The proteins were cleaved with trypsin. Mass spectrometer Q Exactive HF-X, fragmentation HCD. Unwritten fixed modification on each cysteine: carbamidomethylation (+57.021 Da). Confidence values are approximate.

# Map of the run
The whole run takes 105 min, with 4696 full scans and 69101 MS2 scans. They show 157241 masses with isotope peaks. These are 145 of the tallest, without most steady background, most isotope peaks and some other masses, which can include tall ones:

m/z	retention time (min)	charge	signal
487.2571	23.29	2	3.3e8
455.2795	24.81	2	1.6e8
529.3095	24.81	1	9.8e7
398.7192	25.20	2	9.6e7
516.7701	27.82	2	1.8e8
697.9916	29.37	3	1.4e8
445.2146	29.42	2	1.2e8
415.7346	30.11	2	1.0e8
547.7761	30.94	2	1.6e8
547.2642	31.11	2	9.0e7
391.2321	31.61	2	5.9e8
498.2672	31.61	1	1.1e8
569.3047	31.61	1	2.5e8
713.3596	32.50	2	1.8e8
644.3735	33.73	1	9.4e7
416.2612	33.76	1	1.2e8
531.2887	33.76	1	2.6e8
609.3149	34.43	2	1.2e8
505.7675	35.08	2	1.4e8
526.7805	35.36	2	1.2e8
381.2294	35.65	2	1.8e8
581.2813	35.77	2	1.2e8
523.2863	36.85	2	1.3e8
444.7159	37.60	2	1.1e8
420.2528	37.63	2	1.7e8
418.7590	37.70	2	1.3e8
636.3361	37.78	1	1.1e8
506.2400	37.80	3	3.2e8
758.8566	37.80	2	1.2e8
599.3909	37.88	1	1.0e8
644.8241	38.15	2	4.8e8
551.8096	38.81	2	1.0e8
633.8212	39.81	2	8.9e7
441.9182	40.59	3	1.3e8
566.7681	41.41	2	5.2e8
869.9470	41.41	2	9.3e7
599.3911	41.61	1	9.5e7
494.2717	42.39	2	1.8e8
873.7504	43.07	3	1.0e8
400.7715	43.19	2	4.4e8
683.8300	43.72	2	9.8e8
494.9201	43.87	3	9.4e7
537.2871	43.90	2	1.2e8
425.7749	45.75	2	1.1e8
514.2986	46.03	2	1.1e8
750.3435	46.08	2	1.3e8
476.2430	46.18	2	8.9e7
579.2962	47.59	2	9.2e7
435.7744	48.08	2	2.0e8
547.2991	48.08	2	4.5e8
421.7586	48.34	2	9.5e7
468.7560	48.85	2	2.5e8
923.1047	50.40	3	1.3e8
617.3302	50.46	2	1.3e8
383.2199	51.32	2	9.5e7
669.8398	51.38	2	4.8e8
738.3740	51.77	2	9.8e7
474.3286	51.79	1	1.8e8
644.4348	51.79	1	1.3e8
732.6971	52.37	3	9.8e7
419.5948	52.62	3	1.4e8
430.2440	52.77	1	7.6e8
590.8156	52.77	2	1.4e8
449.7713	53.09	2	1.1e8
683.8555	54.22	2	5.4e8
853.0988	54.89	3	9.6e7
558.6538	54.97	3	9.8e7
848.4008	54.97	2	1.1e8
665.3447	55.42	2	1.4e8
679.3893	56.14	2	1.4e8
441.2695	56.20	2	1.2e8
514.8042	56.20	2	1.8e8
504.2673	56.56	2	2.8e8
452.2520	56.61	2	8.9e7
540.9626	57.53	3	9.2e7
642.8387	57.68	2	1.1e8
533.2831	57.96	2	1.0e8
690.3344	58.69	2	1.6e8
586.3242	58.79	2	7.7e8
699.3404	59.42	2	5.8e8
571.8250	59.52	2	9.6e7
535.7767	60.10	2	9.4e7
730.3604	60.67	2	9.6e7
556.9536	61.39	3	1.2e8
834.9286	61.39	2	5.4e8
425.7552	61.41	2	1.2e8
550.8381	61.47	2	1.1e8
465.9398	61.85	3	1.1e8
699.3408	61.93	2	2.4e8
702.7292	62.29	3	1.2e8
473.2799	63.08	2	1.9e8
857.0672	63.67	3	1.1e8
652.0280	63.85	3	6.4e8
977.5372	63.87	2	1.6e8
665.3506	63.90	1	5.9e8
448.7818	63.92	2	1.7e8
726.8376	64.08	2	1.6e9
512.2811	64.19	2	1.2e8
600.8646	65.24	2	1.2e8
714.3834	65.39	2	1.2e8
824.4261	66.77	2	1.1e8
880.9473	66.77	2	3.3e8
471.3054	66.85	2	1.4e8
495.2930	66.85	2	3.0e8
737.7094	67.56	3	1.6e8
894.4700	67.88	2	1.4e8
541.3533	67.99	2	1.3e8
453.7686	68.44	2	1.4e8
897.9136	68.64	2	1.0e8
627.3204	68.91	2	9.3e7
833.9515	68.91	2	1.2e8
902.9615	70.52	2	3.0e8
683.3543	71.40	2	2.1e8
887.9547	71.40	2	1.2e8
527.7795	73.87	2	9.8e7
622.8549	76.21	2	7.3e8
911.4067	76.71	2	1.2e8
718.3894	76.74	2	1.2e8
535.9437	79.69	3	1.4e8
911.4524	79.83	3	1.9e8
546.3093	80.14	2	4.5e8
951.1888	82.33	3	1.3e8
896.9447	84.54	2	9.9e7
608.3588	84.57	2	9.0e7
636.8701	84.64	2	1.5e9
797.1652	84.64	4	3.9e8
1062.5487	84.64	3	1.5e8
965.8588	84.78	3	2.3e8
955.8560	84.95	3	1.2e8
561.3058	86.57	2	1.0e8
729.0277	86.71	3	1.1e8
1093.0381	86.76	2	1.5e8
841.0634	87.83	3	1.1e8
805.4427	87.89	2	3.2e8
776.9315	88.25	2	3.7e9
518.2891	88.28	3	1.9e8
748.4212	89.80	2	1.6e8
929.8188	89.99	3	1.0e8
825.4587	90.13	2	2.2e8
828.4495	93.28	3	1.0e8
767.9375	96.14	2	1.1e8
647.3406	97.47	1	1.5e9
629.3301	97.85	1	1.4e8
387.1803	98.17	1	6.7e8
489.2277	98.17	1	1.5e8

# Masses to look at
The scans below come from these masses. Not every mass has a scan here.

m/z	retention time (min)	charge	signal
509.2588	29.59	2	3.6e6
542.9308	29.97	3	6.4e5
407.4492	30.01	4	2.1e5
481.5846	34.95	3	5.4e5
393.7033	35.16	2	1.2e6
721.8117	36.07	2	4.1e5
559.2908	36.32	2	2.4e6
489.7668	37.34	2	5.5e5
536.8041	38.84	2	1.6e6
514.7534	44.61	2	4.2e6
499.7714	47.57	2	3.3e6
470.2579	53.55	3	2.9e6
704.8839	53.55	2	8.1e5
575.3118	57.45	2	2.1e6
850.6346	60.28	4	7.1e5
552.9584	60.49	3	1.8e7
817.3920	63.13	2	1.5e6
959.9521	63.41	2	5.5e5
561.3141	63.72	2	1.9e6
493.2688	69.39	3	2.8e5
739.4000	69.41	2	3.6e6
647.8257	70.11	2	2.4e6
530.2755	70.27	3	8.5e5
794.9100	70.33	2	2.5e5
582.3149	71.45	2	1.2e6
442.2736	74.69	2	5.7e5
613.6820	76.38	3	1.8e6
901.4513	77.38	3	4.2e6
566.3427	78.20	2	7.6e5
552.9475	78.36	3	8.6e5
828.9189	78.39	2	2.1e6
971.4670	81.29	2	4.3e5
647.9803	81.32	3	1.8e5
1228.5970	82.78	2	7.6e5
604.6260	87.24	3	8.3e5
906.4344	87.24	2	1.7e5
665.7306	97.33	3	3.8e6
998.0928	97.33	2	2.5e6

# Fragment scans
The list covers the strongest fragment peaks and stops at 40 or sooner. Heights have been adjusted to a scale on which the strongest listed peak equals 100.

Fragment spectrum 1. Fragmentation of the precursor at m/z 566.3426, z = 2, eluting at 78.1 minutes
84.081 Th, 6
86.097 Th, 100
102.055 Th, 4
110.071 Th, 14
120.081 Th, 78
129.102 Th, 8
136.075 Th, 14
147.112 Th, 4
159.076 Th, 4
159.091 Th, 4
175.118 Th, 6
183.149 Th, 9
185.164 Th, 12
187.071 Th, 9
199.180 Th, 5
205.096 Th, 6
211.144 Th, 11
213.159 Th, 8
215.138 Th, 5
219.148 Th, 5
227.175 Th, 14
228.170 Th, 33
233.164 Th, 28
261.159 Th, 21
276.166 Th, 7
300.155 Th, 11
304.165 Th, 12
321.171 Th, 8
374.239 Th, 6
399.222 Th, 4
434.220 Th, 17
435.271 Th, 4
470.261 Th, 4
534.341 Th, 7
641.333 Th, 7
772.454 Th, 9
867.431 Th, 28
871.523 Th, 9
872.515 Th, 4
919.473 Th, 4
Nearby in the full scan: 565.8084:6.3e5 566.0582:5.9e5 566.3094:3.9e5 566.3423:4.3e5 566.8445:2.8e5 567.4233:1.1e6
Leading candidate: IFVADVLAVGK (strong, 90%)
Marked peaks:
84.08 imm K-NH3
86.10 imm L/I
120.08 imm F
129.10 y1-H2O+
147.11 y1+
159.08 int AD-CO
185.16 int VL-CO
187.07 int AD
213.16 int VL
233.16 a2+
261.16 b2+
374.24 y4+
399.22 int ADVL
772.45 y8+
871.52 y9+

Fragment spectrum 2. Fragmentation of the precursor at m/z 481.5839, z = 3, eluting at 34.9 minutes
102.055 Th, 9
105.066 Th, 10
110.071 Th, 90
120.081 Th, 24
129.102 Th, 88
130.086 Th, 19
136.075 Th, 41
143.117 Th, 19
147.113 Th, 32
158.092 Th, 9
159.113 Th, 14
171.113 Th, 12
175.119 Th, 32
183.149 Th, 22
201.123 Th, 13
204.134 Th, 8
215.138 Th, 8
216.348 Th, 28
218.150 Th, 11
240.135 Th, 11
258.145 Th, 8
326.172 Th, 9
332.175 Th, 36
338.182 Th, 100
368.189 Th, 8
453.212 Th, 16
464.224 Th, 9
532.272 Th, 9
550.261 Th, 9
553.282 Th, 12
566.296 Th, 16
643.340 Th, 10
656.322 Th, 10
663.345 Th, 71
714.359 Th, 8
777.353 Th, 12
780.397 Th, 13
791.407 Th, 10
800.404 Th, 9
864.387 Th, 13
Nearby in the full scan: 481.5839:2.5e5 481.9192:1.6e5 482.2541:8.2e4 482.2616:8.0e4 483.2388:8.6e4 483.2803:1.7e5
Leading candidate: KEQGVTHPIDYR (very strong, 99%)
Marked peaks:
102.06 imm E
110.07 imm H
136.08 imm Y
158.09 y1-NH3+
175.12 y1+
201.12 int VT
240.14 b2-H2O+
258.15 b2+
326.17 int PID
332.18 y5++
338.18 y2+
368.19 b3-H2O+
453.21 y3+
553.28 b10++
566.30 y4+
643.34 b6+
663.35 y5+
780.40 b7+
800.40 y6+

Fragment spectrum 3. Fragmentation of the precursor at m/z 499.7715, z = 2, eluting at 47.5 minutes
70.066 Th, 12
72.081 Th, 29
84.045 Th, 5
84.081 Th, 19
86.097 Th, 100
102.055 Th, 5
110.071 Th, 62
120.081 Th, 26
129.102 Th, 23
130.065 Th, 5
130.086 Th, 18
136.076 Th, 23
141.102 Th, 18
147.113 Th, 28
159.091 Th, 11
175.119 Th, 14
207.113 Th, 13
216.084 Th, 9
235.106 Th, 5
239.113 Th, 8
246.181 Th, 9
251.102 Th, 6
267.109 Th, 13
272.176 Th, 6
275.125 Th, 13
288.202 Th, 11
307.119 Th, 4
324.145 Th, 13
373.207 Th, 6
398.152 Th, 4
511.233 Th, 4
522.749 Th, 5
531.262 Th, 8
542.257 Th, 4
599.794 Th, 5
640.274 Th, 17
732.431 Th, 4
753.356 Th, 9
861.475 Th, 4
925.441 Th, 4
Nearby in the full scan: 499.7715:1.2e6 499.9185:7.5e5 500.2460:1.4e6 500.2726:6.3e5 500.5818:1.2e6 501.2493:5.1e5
Leading candidate: HEMLEIVK (very strong, 99%)
Marked peaks:
72.08 imm V
84.05 imm E-H2O
84.08 imm K-NH3
86.10 imm L/I
102.06 imm E
110.07 imm H
129.10 y1-H2O+
130.09 y1-NH3+
147.11 y1+
239.11 a2+
246.18 y2+
267.11 b2+
398.15 b3+
511.23 b4+
640.27 b5+
732.43 y6+
753.36 b6+
861.48 y7+

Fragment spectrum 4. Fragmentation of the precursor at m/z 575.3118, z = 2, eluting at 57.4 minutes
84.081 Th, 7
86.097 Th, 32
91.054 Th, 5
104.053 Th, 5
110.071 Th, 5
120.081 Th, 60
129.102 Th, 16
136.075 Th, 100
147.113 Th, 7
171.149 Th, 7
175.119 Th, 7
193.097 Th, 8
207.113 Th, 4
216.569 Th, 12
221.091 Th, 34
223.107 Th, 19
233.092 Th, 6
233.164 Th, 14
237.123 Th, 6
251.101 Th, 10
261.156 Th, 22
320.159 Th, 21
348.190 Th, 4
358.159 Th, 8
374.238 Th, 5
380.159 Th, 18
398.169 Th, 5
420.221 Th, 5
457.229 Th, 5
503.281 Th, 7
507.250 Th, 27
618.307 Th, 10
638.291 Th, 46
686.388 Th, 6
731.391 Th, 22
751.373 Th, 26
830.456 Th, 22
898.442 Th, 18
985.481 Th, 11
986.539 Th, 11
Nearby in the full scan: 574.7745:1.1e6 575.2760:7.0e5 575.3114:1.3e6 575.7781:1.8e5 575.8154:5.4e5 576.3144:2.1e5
Leading candidate: YGVVLDEINK (very strong, 99%)
Marked peaks:
84.08 imm K-NH3
86.10 imm L/I
129.10 y1-H2O+
136.08 imm Y
147.11 y1+
193.10 a2+
221.09 b2+
261.16 y2+
320.16 b3+
358.16 int LDE
374.24 y3+
457.23 int VLDE
503.28 y4+
618.31 y5+
731.39 y6+
830.46 y7+

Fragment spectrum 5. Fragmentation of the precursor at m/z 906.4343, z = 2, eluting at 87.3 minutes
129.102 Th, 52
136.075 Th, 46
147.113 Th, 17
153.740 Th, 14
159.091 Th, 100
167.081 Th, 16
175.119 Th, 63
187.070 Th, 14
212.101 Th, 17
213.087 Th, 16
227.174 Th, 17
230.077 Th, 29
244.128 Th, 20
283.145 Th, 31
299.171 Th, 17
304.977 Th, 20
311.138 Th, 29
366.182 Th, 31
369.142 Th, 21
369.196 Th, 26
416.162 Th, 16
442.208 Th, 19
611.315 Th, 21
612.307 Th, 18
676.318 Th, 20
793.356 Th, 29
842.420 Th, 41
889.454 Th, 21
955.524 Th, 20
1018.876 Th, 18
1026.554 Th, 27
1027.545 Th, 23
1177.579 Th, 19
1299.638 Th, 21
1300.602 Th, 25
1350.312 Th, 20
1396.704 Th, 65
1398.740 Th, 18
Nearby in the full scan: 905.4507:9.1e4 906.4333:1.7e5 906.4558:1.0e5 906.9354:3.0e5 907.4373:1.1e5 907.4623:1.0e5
Leading candidate: DNWPSWALTSWVHGR (very strong, 99%)
Marked peaks:
159.09 imm W
175.12 y1+
230.08 b2+
369.20 y3+
416.16 b3+
442.21 int PSWA
842.42 y7+
955.52 y8+
1026.55 y9+
1299.64 y11+
1396.70 y12+

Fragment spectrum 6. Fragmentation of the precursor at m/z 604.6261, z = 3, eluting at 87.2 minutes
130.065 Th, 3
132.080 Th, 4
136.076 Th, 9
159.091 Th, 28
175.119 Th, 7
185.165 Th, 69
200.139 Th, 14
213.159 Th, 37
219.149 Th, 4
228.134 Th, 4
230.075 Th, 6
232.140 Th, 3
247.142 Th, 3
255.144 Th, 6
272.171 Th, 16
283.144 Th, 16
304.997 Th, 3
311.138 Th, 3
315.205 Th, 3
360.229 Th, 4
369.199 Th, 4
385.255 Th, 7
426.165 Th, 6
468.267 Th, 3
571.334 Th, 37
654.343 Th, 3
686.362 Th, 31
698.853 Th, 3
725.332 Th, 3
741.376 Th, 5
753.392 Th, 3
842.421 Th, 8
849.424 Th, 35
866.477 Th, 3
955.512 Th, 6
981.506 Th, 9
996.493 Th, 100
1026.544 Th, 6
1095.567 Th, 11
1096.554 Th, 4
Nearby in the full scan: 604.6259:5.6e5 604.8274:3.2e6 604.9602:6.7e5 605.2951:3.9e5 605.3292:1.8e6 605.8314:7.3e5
The same neutral mass as scan 5, at another charge and at about the same time. Shared peaks include scan 5's b2+, y1+, y3+, y7+, y8+ and y9+.
Leading candidate: DNWPSWALTSWVHGR (very strong, 99%)
Marked peaks:
159.09 imm W
175.12 y1+
230.08 b2+
232.14 y2+
369.20 y3+
468.27 y4+
654.34 y5+
698.85 y12++
741.38 y6+
842.42 y7+
955.51 y8+
1026.54 y9+
Another precursor seems to contribute: IVFYDWLPR (2+), giving b2+ 213.16, y2+ 272.17, b3+ 360.23, y3+ 385.26, y4+ 571.33, y5+ 686.36, y6+ 849.42, y7+ 996.49

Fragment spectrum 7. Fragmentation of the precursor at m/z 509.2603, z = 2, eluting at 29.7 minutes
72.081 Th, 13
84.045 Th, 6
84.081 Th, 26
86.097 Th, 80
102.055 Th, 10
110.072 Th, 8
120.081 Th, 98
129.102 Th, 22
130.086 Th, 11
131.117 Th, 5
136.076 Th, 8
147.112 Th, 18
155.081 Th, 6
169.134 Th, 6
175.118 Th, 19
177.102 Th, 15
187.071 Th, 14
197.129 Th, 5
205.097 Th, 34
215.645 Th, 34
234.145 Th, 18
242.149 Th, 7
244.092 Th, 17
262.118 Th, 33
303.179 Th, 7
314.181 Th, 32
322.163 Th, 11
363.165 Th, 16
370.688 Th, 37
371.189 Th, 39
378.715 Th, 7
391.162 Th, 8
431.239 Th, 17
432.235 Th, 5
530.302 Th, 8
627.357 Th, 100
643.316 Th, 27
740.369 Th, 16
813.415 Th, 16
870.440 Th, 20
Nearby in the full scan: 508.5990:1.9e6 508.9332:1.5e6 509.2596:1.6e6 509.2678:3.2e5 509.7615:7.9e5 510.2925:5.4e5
Leading candidate: FGGEPVQQR (very strong, 99%)
Marked peaks:
72.08 imm V
84.05 imm E-H2O
102.06 imm E
120.08 imm F
169.13 int PV-CO
175.12 y1+
177.10 a2+
187.07 int GE
197.13 int PV
205.10 b2+
244.09 int GGE
262.12 b3+
303.18 y2+
314.18 y5++
363.17 a4+
391.16 b4+
431.24 y3+
530.30 y4+
627.36 y5+
813.42 y7+
870.44 y8+

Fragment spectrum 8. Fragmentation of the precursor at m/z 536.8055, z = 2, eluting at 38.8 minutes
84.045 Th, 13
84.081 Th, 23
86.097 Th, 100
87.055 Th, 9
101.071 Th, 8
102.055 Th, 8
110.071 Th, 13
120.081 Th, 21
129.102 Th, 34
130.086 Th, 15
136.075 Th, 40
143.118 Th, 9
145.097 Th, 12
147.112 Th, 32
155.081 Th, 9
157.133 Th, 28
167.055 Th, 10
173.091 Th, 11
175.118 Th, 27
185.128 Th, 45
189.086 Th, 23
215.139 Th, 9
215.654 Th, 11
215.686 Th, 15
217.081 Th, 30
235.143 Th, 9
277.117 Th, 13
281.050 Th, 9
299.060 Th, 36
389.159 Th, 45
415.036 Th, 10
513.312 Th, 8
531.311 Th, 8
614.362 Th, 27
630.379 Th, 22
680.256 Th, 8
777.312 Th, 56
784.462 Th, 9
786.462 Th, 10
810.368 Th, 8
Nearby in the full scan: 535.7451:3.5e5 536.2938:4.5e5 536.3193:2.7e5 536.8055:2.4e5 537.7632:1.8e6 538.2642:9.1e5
Leading candidate: ATNGVVLAAEK (very strong, 99%)
Marked peaks:
84.05 imm E-H2O
84.08 imm K-NH3
86.10 imm L/I
87.06 imm N
102.06 imm E
129.10 y1-H2O+
130.09 y1-NH3+
145.10 a2+
147.11 y1+
155.08 b2-H2O+
173.09 b2+
531.31 y5+
630.38 y6+
786.46 y8+

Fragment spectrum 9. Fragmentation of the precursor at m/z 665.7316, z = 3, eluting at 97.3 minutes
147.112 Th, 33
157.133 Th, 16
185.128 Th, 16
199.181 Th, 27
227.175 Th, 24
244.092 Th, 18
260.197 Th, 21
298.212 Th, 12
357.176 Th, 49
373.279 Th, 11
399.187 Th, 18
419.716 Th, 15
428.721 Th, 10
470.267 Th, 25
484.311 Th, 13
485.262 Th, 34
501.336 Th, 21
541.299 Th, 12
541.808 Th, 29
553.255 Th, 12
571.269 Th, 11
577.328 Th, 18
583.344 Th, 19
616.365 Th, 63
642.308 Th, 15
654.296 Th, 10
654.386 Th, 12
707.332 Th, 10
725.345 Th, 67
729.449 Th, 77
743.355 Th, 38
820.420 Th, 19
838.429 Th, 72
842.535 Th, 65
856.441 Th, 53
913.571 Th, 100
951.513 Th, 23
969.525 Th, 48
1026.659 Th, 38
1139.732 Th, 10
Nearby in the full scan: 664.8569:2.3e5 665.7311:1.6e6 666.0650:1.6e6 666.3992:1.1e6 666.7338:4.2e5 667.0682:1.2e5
Leading candidate: APTAETATILIALLDQLIK (very strong, 98%)
Marked peaks:
147.11 y1+
157.13 int IA-CO
185.13 int IA
199.18 int IL-CO
227.18 int IL
244.09 int DQ
260.20 y2+
298.21 int LIA
357.18 int LDQ
373.28 y3+
399.19 int PTAE
484.31 y4-NH3+
501.34 y4+
553.26 b6-H2O+
571.27 b6+
616.37 y5+
642.31 b7+
725.35 b8-H2O+
729.45 y6+
743.36 b8+
838.43 b9-H2O+
842.54 y7+
856.44 b9+
913.57 y8+
951.51 b10-H2O+
969.53 b10+
1026.66 y9+
1139.73 y10+

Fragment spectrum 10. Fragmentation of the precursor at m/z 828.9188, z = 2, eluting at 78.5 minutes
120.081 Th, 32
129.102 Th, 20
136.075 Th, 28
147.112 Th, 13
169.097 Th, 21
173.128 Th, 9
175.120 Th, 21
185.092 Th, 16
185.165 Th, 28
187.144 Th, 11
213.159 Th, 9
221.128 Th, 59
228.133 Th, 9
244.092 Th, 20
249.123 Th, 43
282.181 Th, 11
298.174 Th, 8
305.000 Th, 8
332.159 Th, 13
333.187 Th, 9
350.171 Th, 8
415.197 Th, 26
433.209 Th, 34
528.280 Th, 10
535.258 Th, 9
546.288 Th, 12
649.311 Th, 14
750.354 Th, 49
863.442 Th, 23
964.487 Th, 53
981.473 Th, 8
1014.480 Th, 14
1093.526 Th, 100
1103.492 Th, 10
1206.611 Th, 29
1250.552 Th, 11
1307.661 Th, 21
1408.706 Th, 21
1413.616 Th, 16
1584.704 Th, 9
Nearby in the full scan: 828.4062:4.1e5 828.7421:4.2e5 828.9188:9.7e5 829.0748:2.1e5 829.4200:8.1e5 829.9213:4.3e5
Leading candidate: TFTTIETITNAMSAR (very strong, 99%)
Marked peaks:
120.08 imm F
175.12 y1+
221.13 a2+
249.12 b2+
332.16 b3-H2O+
333.19 y3+
350.17 b3+
433.21 b4-H2O+
546.29 b5-H2O+
649.31 y6+
750.35 y7+
863.44 y8+
964.49 y9+
1093.53 y10+
1206.61 y11+
1307.66 y12+
1408.71 y13+

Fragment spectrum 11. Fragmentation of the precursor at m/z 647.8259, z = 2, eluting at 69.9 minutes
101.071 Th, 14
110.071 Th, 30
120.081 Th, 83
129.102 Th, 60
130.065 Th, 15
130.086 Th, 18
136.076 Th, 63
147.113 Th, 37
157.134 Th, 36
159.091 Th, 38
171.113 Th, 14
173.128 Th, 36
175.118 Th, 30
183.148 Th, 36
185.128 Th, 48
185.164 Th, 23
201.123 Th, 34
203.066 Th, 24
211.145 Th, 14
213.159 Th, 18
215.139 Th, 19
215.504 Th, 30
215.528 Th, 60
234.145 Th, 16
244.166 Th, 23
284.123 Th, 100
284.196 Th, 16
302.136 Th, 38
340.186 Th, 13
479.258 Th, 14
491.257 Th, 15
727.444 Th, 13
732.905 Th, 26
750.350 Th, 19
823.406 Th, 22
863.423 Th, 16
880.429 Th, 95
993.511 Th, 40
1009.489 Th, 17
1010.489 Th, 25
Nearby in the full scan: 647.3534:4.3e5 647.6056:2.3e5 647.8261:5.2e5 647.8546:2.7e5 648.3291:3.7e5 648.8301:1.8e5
Leading candidate: DSVIGGFQWASK (very strong, 99%)
Marked peaks:
101.07 imm Q
120.08 imm F
129.10 y1-H2O+
130.09 y1-NH3+
147.11 y1+
159.09 imm W
171.11 int IG
185.16 int VI-CO
203.07 b2+
213.16 int VI
234.15 y2+
284.12 b3-H2O+
302.14 b3+
491.26 y4+
823.41 y7+
880.43 y8+
993.51 y9+

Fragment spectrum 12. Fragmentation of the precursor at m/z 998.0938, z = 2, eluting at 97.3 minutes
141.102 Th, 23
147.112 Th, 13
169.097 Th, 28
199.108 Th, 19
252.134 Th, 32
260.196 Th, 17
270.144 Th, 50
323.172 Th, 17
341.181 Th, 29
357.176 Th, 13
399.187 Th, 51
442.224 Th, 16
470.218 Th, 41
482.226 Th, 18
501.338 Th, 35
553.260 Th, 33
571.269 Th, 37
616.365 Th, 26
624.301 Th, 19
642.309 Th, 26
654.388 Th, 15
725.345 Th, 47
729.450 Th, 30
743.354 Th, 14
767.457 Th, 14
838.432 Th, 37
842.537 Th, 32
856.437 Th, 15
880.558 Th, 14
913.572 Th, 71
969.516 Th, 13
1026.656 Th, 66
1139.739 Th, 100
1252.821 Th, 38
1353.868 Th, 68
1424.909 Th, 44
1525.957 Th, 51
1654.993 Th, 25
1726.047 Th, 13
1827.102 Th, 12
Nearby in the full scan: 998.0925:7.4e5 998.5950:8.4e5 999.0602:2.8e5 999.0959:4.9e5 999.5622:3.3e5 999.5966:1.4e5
Same neutral mass as scan 9, at another charge and at about the same time. Shared peaks include scan 9's y2+, y4+, y5+, y6+, y7+, y8+, y9+ and y10+.
Leading candidate: APTAETATILIALLDQLIK (very strong, 99%)
Marked peaks:
141.10 a2+
147.11 y1+
169.10 b2+
199.11 int PT
252.13 b3-H2O+
260.20 y2+
270.14 b3+
323.17 b4-H2O+
341.18 b4+
357.18 int LDQ
399.19 int PTAE
470.22 b5+
501.34 y4+
553.26 b6-H2O+
571.27 b6+
616.37 y5+
624.30 b7-H2O+
642.31 b7+
725.35 b8-H2O+
729.45 y6+
743.35 b8+
838.43 b9-H2O+
842.54 y7+
856.44 b9+
913.57 y8+
969.52 b10+
1026.66 y9+
1139.74 y10+
1252.82 y11+
1353.87 y12+
1424.91 y13+
1525.96 y14+
1654.99 y15+
1726.05 y16+
1827.10 y17+

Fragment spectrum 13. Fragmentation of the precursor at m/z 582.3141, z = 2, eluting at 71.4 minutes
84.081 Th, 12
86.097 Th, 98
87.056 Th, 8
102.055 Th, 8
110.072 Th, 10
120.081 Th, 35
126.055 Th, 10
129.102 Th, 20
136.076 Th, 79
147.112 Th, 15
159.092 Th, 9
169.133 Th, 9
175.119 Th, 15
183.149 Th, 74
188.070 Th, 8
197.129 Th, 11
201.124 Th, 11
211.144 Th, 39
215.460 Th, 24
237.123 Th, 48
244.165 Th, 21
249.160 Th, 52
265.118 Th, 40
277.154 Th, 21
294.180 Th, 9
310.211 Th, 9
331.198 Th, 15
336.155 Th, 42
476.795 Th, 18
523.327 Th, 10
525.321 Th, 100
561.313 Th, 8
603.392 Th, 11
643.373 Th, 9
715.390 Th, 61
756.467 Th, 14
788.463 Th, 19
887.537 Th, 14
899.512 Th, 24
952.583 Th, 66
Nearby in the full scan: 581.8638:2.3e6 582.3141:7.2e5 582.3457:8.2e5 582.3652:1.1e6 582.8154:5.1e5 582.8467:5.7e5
Leading candidate: TYALPIGWSR (strong, 90%)
Marked peaks:
86.10 imm L/I
136.08 imm Y
159.09 imm W
175.12 y1+
237.12 a2+
265.12 b2+
336.16 b3+
715.39 y6+
899.51 y8+

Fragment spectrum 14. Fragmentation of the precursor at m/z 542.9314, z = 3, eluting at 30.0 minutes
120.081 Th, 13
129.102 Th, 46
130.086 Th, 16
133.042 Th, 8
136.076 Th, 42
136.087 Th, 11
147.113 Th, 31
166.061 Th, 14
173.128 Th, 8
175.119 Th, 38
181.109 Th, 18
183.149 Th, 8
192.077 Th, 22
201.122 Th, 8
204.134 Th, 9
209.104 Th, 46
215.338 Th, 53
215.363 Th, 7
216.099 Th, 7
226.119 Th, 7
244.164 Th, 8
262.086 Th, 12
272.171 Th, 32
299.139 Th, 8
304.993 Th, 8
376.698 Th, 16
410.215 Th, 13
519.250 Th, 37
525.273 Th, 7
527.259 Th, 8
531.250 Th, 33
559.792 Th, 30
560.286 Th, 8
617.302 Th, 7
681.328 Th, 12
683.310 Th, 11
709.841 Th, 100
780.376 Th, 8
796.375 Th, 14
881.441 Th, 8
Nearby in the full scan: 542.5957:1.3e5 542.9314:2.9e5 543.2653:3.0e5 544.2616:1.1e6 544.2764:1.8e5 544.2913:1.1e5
Leading candidate: AHGQDLGEAGSCIRR (strong, 90%)
Marked peaks:
133.04 imm C(cam)
175.12 y1+
181.11 a2+
209.10 b2+
216.10 int AGS
410.22 y7++
519.25 y14+++
559.79 y10++
617.30 y11++
681.33 y12++
709.84 y13++

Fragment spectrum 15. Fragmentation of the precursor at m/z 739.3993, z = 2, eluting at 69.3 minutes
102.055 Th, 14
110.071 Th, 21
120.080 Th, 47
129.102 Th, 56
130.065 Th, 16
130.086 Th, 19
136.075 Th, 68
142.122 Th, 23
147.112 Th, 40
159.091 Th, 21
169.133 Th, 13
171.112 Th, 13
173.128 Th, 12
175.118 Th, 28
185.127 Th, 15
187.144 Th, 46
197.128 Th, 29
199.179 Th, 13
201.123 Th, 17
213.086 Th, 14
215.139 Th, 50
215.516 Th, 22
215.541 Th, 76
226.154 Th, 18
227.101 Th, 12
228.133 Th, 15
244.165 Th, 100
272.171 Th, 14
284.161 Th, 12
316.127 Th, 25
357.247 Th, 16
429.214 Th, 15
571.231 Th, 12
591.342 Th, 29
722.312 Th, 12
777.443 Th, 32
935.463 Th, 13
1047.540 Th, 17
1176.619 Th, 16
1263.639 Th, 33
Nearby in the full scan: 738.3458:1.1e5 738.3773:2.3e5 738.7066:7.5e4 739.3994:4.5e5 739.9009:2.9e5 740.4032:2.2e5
Leading candidate: ITSDGNLSVSFIPK (very strong, 98%)
Marked peaks:
120.08 imm F
129.10 y1-H2O+
130.09 y1-NH3+
147.11 y1+
173.13 int LS-CO
187.14 a2+
197.13 b2-H2O+
201.12 int LS
215.14 b2+
226.15 y2-H2O+
228.13 int NL
244.17 y2+
284.16 b3-H2O+
357.25 y3+
571.23 b6-NH3+
591.34 y5+
777.44 y7+
1176.62 y11+
1263.64 y12+

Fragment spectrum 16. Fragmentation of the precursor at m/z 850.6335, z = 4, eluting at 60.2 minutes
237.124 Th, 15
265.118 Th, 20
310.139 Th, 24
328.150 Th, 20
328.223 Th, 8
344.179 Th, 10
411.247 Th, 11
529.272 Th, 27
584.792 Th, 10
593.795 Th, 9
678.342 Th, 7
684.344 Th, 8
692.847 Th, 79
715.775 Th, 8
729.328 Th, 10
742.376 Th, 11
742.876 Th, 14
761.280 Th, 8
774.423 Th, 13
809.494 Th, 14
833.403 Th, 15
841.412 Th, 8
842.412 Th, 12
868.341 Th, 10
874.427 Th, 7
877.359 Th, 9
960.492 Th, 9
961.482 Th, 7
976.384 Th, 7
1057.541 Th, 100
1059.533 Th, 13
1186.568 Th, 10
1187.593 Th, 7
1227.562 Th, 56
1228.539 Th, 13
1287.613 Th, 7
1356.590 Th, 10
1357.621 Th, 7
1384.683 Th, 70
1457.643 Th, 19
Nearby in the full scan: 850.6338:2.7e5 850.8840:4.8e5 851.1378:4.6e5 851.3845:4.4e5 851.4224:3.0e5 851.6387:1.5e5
Leading candidate: TEIDCKDNGDGSCSITYVPTEPGEYTVHVR (strong, 90%)
Marked peaks:
237.12 int TY-CO
265.12 int TY
310.14 int PTE-H2O
328.15 int PTE
344.18 b3+
411.25 y3+
529.27 y9++
584.79 y10-H2O++
593.80 y10++
684.34 y12-NH3++
692.85 y12++
729.33 b6-H2O+
742.38 y13++
742.88 y13++ M+1
761.28 b14-H2O++
774.42 y6+
868.34 b16-H2O++
874.43 y15++
877.36 b16++
960.49 y8+
1057.54 y9+
1186.57 y10+
1287.61 y11+
1384.68 y12+

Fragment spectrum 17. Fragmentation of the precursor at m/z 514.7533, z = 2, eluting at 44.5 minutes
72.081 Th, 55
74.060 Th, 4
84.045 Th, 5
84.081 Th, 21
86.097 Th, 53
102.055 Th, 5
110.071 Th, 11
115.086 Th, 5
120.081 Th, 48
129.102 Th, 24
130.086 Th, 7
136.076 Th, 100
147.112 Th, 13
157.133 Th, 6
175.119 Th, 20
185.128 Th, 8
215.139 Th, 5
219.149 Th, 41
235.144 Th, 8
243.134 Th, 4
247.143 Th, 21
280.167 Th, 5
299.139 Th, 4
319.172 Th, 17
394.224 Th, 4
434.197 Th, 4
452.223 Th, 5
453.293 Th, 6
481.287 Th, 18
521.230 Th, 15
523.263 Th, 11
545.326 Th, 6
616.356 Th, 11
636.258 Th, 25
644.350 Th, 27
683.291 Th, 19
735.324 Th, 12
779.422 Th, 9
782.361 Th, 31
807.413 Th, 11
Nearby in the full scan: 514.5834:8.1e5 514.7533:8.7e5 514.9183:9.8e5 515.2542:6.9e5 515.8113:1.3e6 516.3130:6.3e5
Leading candidate: FVVCAYNR (very strong, 99%)
Marked peaks:
72.08 imm V
120.08 imm F
136.08 imm Y
175.12 y1+
219.15 a2+
247.14 b2+
452.22 y3+
523.26 y4+
683.29 y5+
782.36 y6+

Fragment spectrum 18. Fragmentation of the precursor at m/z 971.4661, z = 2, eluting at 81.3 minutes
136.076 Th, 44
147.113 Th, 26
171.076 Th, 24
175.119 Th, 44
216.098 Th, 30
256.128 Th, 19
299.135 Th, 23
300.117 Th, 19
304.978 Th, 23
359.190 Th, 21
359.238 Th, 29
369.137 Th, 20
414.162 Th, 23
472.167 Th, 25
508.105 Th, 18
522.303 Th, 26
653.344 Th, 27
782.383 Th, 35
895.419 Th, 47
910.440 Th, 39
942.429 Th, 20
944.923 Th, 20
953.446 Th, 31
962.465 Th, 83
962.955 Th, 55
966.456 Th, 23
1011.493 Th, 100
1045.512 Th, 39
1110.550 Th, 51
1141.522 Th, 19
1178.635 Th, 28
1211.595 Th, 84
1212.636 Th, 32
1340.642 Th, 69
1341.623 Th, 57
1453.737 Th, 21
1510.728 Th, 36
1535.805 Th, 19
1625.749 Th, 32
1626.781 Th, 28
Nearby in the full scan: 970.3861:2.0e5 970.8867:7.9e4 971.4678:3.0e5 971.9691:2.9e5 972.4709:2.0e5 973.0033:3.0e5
Leading candidate: QSTN(+0.98)GLETVTQEMYALR (strong, 90%)
Marked peaks:
136.08 imm Y
175.12 y1+
216.10 b2+
299.14 b3-H2O+
300.12 b3-NH3+
359.24 y3+
414.16 b4-H2O+
472.17 b5-NH3+
522.30 y4+
653.34 y5+
782.38 y6+
910.44 y7+
962.47 precursor-H2O++
962.96 precursor-NH3++
1011.49 y8+
1110.55 y9+
1211.60 y10+
1340.64 y11+
1453.74 y12+
1510.73 y13+

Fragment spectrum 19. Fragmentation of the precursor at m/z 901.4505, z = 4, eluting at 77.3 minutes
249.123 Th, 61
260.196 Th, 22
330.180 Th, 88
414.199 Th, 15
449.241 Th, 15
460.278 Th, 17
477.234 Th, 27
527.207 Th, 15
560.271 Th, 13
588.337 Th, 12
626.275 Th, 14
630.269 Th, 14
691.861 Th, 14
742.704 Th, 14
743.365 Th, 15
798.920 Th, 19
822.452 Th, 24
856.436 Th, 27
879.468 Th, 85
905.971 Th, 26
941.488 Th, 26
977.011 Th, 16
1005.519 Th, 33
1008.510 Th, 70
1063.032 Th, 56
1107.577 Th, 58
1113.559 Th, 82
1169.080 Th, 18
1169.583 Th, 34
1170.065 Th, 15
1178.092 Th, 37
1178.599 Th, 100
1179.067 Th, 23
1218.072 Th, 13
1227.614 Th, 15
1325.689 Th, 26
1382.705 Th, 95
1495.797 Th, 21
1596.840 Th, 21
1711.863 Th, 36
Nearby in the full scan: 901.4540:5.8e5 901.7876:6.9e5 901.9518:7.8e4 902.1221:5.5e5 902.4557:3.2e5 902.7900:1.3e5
Leading candidate: FTVETNGAAVDTLGFAVEGPHQAEIKCRDLGNGK isolated at M+1 (weak, 55%); or none of these (weak, 45%)
Marked peaks:
249.12 b2+
330.18 b3-H2O+
449.24 a4+
477.23 b4+
560.27 b5-H2O+
742.70 y20+++
1113.56 y20++
1382.71 y26-H2O++

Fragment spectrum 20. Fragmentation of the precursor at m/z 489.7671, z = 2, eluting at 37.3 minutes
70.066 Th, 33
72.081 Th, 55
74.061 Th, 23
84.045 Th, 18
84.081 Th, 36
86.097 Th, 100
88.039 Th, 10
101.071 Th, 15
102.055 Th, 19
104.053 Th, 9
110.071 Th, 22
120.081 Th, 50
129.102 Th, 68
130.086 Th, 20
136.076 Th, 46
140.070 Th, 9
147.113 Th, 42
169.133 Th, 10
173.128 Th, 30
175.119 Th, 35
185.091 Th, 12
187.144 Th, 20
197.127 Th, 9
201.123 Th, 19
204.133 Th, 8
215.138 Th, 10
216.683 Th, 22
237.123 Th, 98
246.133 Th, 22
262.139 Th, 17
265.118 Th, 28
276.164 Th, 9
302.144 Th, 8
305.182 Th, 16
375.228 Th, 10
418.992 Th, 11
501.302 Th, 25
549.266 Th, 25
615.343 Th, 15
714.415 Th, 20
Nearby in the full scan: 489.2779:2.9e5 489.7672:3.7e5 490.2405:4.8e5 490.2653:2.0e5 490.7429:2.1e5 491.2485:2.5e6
Leading candidate: TYVNPVTGK (very strong, 99%)
Marked peaks:
70.07 imm P
72.08 imm V
74.06 a1+
84.08 imm K-NH3
129.10 y1-H2O+
130.09 y1-NH3+
136.08 imm Y
147.11 y1+
169.13 int PV-CO
173.13 int VT-CO
197.13 int PV
201.12 int VT
204.13 y2+
237.12 a2+
265.12 b2+
305.18 y3+
501.30 y5+
615.34 y6+
714.42 y7+

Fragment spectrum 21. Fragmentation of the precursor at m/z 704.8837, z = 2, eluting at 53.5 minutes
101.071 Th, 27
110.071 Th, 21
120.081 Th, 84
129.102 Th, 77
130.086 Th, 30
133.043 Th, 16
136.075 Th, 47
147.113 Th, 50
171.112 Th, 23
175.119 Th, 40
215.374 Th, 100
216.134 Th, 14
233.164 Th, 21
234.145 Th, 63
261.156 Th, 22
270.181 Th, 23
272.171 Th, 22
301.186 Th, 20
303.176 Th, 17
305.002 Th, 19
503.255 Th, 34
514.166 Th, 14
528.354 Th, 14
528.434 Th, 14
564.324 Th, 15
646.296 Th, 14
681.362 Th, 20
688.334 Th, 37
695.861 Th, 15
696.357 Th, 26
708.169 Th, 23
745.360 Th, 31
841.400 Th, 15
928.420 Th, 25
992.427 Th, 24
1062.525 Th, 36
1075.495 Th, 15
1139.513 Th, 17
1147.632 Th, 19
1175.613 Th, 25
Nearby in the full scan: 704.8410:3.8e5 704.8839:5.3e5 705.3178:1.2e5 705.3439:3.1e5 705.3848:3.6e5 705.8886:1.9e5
Leading candidate: LFFRPEQSGLSK (strong, 90%)
Marked peaks:
101.07 imm Q
120.08 imm F
129.10 y1-H2O+
130.09 y1-NH3+
147.11 y1+
216.13 y2-H2O+
233.16 a2+
234.15 y2+
261.16 b2+
503.26 b8++
564.32 b4+
695.86 precursor-H2O++
696.36 precursor-NH3++
1062.53 b9+
1175.61 b10+

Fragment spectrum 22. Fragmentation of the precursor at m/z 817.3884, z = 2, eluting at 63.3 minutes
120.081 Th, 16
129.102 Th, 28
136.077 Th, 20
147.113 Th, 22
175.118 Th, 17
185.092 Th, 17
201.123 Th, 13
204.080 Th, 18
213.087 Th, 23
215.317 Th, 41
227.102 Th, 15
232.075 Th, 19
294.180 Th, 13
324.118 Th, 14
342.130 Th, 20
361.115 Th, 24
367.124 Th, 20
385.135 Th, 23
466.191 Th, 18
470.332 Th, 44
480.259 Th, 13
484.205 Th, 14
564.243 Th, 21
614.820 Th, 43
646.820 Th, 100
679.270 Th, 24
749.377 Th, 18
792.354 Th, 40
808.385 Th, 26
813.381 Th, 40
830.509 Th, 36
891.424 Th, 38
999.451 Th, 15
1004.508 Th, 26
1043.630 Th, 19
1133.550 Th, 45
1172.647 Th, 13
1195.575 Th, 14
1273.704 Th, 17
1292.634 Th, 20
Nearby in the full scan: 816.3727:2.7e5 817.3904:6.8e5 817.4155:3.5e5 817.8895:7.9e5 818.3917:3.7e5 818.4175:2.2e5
Leading candidate: QGDTVELVLDCDAAK (very strong, 99%)
Marked peaks:
129.10 y1-H2O+
147.11 y1+
201.12 y2-NH3+
385.14 b4-NH3+
484.21 b5-NH3+
564.24 y5+
679.27 y6+
792.35 y7+
808.39 precursor-H2O++
891.42 y8+
1004.51 y9+
1133.55 y10+

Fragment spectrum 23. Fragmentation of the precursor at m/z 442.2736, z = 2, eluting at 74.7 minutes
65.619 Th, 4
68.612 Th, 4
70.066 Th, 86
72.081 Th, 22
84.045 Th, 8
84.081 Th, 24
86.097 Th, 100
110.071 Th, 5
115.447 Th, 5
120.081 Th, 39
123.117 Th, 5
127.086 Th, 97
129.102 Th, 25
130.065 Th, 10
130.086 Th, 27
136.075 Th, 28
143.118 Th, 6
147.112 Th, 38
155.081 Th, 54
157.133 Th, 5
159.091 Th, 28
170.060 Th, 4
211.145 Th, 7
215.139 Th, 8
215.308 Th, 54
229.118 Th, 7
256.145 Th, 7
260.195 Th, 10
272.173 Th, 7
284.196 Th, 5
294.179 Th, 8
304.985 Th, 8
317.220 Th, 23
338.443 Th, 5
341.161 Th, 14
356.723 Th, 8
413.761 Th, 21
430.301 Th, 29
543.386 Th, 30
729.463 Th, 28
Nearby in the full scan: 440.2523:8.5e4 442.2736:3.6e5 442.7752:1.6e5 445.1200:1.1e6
Leading candidate: GPWILGIK (very strong, 99%)
Marked peaks:
70.07 imm P
84.08 imm K-NH3
86.10 imm L/I
127.09 a2+
129.10 y1-H2O+
130.09 y1-NH3+
147.11 y1+
155.08 b2+
159.09 imm W
260.20 y2+
284.20 int ILG
317.22 y3+
341.16 b3+
356.72 y6-NH3++
413.76 y7++
430.30 y4+
543.39 y5+
729.46 y6+

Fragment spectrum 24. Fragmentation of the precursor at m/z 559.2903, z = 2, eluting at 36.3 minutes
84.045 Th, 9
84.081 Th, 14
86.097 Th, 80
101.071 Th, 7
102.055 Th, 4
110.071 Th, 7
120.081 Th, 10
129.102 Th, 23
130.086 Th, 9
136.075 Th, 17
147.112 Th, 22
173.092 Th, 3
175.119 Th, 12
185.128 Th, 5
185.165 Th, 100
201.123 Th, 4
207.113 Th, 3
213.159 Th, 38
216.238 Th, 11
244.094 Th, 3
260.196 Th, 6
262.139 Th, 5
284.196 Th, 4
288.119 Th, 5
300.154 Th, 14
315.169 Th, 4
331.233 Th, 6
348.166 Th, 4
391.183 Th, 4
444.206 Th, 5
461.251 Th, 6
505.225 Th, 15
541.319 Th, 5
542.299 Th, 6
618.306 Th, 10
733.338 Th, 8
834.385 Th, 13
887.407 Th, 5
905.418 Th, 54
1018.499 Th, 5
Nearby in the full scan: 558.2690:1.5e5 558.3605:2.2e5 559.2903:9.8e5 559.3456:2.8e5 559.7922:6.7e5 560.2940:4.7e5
Leading candidate: VIATDINEDK (very strong, 99%)
Marked peaks:
84.05 imm E-H2O
84.08 imm K-NH3
86.10 imm L/I
102.06 imm E
129.10 y1-H2O+
130.09 y1-NH3+
147.11 y1+
173.09 int AT
185.13 int IA
185.17 a2+
213.16 b2+
244.09 int NE
262.14 y2+
284.20 b3+
288.12 int ATD
391.18 y3+
444.21 y8-H2O++
505.23 y4+
618.31 y5+
733.34 y6+
834.39 y7+
887.41 y8-H2O+
905.42 y8+
1018.50 y9+

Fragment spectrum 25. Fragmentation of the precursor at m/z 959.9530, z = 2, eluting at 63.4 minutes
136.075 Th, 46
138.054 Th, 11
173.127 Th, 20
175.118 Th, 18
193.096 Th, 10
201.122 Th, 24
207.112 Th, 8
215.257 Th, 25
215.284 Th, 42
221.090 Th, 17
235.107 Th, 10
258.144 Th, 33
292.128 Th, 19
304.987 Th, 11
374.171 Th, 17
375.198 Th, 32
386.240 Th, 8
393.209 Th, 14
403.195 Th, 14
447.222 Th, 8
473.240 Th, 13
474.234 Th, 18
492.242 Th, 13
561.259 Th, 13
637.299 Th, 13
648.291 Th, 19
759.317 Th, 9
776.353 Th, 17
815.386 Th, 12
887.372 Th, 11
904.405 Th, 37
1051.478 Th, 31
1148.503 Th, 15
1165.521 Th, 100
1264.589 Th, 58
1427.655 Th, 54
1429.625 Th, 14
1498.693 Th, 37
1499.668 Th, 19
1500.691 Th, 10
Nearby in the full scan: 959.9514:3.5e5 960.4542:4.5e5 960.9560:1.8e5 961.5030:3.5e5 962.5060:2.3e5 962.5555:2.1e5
Leading candidate: SLGYAYVNFQQSADAER (very strong, 99%)
Marked peaks:
136.08 imm Y
173.13 a2+
175.12 y1+
193.10 int GY-CO
201.12 b2+
207.11 int YA-CO
221.09 int GY
235.11 int YA
258.14 b3+
292.13 int GYA
375.20 y3+
403.20 b4-H2O+
474.23 b5-H2O+
492.24 b5+
561.26 y5+
637.30 b6-H2O+
648.29 y6+
759.32 y7-NH3+
776.35 y7+
887.37 y8-NH3+
904.41 y8+
1051.48 y9+
1148.50 y10-NH3+
1165.52 y10+
1264.59 y11+
1427.66 y12+
1498.69 y13+

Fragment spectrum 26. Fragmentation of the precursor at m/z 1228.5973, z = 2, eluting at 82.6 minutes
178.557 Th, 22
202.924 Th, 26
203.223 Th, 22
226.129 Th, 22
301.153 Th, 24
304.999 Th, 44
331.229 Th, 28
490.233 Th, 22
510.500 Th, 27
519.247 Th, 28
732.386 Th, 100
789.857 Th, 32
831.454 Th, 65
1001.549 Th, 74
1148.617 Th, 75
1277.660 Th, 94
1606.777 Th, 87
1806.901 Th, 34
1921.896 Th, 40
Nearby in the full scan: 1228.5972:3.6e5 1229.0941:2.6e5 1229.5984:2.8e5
Leading candidate: unassigned

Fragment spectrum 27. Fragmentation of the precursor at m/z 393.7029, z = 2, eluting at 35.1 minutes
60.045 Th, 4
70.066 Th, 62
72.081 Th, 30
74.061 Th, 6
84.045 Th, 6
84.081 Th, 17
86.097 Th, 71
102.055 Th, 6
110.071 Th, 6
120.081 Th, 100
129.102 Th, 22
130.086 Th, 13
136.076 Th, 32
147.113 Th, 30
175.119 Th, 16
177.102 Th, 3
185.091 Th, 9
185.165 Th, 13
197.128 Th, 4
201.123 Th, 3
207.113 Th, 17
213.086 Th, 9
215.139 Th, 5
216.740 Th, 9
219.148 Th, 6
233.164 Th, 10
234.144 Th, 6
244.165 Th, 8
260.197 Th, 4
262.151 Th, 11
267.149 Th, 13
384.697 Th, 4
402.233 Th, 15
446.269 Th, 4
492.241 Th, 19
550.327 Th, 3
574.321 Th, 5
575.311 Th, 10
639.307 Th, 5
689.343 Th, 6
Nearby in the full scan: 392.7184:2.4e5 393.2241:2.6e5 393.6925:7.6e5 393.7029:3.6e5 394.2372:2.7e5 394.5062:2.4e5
Leading candidate: PDTAPASK (moderate, 70%); or PDTQTPK (very weak, 30%)
Marked peaks (best match):
60.05 imm S
70.07 imm P
74.06 imm T
84.08 imm K-NH3
129.10 y1-H2O+
130.09 y1-NH3+
147.11 y1+
185.09 a2+
213.09 b2+
234.14 y2+
384.70 precursor-H2O++
402.23 y4+
574.32 y6+
689.34 y7+

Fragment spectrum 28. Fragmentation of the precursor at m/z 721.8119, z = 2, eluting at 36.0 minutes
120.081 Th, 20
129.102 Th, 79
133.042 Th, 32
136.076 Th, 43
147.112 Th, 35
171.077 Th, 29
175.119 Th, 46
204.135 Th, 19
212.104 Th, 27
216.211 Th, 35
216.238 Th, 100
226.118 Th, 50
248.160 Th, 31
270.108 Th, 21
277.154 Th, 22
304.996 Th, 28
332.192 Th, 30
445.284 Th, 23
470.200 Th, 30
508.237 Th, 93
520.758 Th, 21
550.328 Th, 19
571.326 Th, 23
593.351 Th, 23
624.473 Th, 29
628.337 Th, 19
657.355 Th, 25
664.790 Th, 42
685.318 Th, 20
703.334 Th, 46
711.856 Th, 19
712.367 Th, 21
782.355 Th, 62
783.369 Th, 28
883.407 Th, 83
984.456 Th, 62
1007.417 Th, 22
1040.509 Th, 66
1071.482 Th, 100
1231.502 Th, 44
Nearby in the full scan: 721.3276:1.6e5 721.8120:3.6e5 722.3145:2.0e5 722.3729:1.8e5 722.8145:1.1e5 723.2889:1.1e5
Leading candidate: NPCSTTGCYNIR (very strong, 99%)
Marked peaks:
133.04 imm C(cam)
136.08 imm Y
175.12 y1+
212.10 b2+
664.79 y11++
782.36 y6+
883.41 y7+
984.46 y8+
1071.48 y9+
1231.50 y10+

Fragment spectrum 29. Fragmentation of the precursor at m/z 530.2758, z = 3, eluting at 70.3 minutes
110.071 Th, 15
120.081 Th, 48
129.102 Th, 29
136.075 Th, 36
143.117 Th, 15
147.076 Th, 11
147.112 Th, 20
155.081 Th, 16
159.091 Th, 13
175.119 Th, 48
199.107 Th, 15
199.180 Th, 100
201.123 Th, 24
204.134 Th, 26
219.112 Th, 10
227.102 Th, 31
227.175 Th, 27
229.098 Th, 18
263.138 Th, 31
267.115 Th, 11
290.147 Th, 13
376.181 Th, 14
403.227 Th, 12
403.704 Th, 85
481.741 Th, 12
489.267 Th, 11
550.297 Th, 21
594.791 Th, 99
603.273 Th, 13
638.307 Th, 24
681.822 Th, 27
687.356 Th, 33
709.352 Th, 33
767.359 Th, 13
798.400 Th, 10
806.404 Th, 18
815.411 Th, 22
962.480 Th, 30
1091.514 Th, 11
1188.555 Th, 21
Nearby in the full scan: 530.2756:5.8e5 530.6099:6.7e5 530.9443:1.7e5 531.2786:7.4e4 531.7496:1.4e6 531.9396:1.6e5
Leading candidate: ILSSPEFQHFLDR (very strong, 99%)
Marked peaks:
110.07 imm H
120.08 imm F
175.12 y1+
199.11 int PE-CO
199.18 a2+
201.12 int LS
227.10 int PE
227.18 b2+
290.15 y2+
403.23 y3+
481.74 y7++
550.30 y4+
594.79 y9++
638.31 y10++
681.82 y11++
687.36 y5+
815.41 y6+
962.48 y7+
1091.51 y8+

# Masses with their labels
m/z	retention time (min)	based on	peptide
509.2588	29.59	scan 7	FGGEPVQQR
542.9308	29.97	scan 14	AHGQDLGEAGSCIRR
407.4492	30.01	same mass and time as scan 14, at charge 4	AHGQDLGEAGSCIRR
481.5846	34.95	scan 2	KEQGVTHPIDYR
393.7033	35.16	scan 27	PDTAPASK (uncertain)
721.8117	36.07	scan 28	NPCSTTGCYNIR
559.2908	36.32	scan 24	VIATDINEDK
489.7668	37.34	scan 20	TYVNPVTGK
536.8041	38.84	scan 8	ATNGVVLAAEK
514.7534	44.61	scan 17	FVVCAYNR
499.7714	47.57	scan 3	HEMLEIVK
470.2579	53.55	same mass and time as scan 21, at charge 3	LFFRPEQSGLSK
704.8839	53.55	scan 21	LFFRPEQSGLSK
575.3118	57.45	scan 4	YGVVLDEINK
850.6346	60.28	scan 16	TEIDCKDNGDGSCSITYVPTEPGEYTVHVR
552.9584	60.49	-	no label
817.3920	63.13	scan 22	QGDTVELVLDCDAAK
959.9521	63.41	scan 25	SLGYAYVNFQQSADAER
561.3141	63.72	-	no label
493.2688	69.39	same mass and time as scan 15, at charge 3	ITSDGNLSVSFIPK
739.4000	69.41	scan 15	ITSDGNLSVSFIPK
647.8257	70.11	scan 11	DSVIGGFQWASK
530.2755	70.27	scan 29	ILSSPEFQHFLDR
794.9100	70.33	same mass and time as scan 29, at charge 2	ILSSPEFQHFLDR
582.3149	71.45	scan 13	TYALPIGWSR
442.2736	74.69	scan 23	GPWILGIK
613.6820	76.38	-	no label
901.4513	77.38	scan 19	FTVETNGAAVDTLGFAVEGPHQAEIKCRDLGNGK isolated at M+1 (uncertain)
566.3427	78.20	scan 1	IFVADVLAVGK
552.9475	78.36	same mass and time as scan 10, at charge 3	TFTTIETITNAMSAR
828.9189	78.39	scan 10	TFTTIETITNAMSAR
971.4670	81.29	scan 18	QSTN(+0.98)GLETVTQEMYALR
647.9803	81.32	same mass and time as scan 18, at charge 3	QSTN(+0.98)GLETVTQEMYALR
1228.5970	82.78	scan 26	no label
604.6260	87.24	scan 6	DNWPSWALTSWVHGR
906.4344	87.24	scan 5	DNWPSWALTSWVHGR
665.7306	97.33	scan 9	APTAETATILIALLDQLIK
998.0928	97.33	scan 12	APTAETATILIALLDQLIK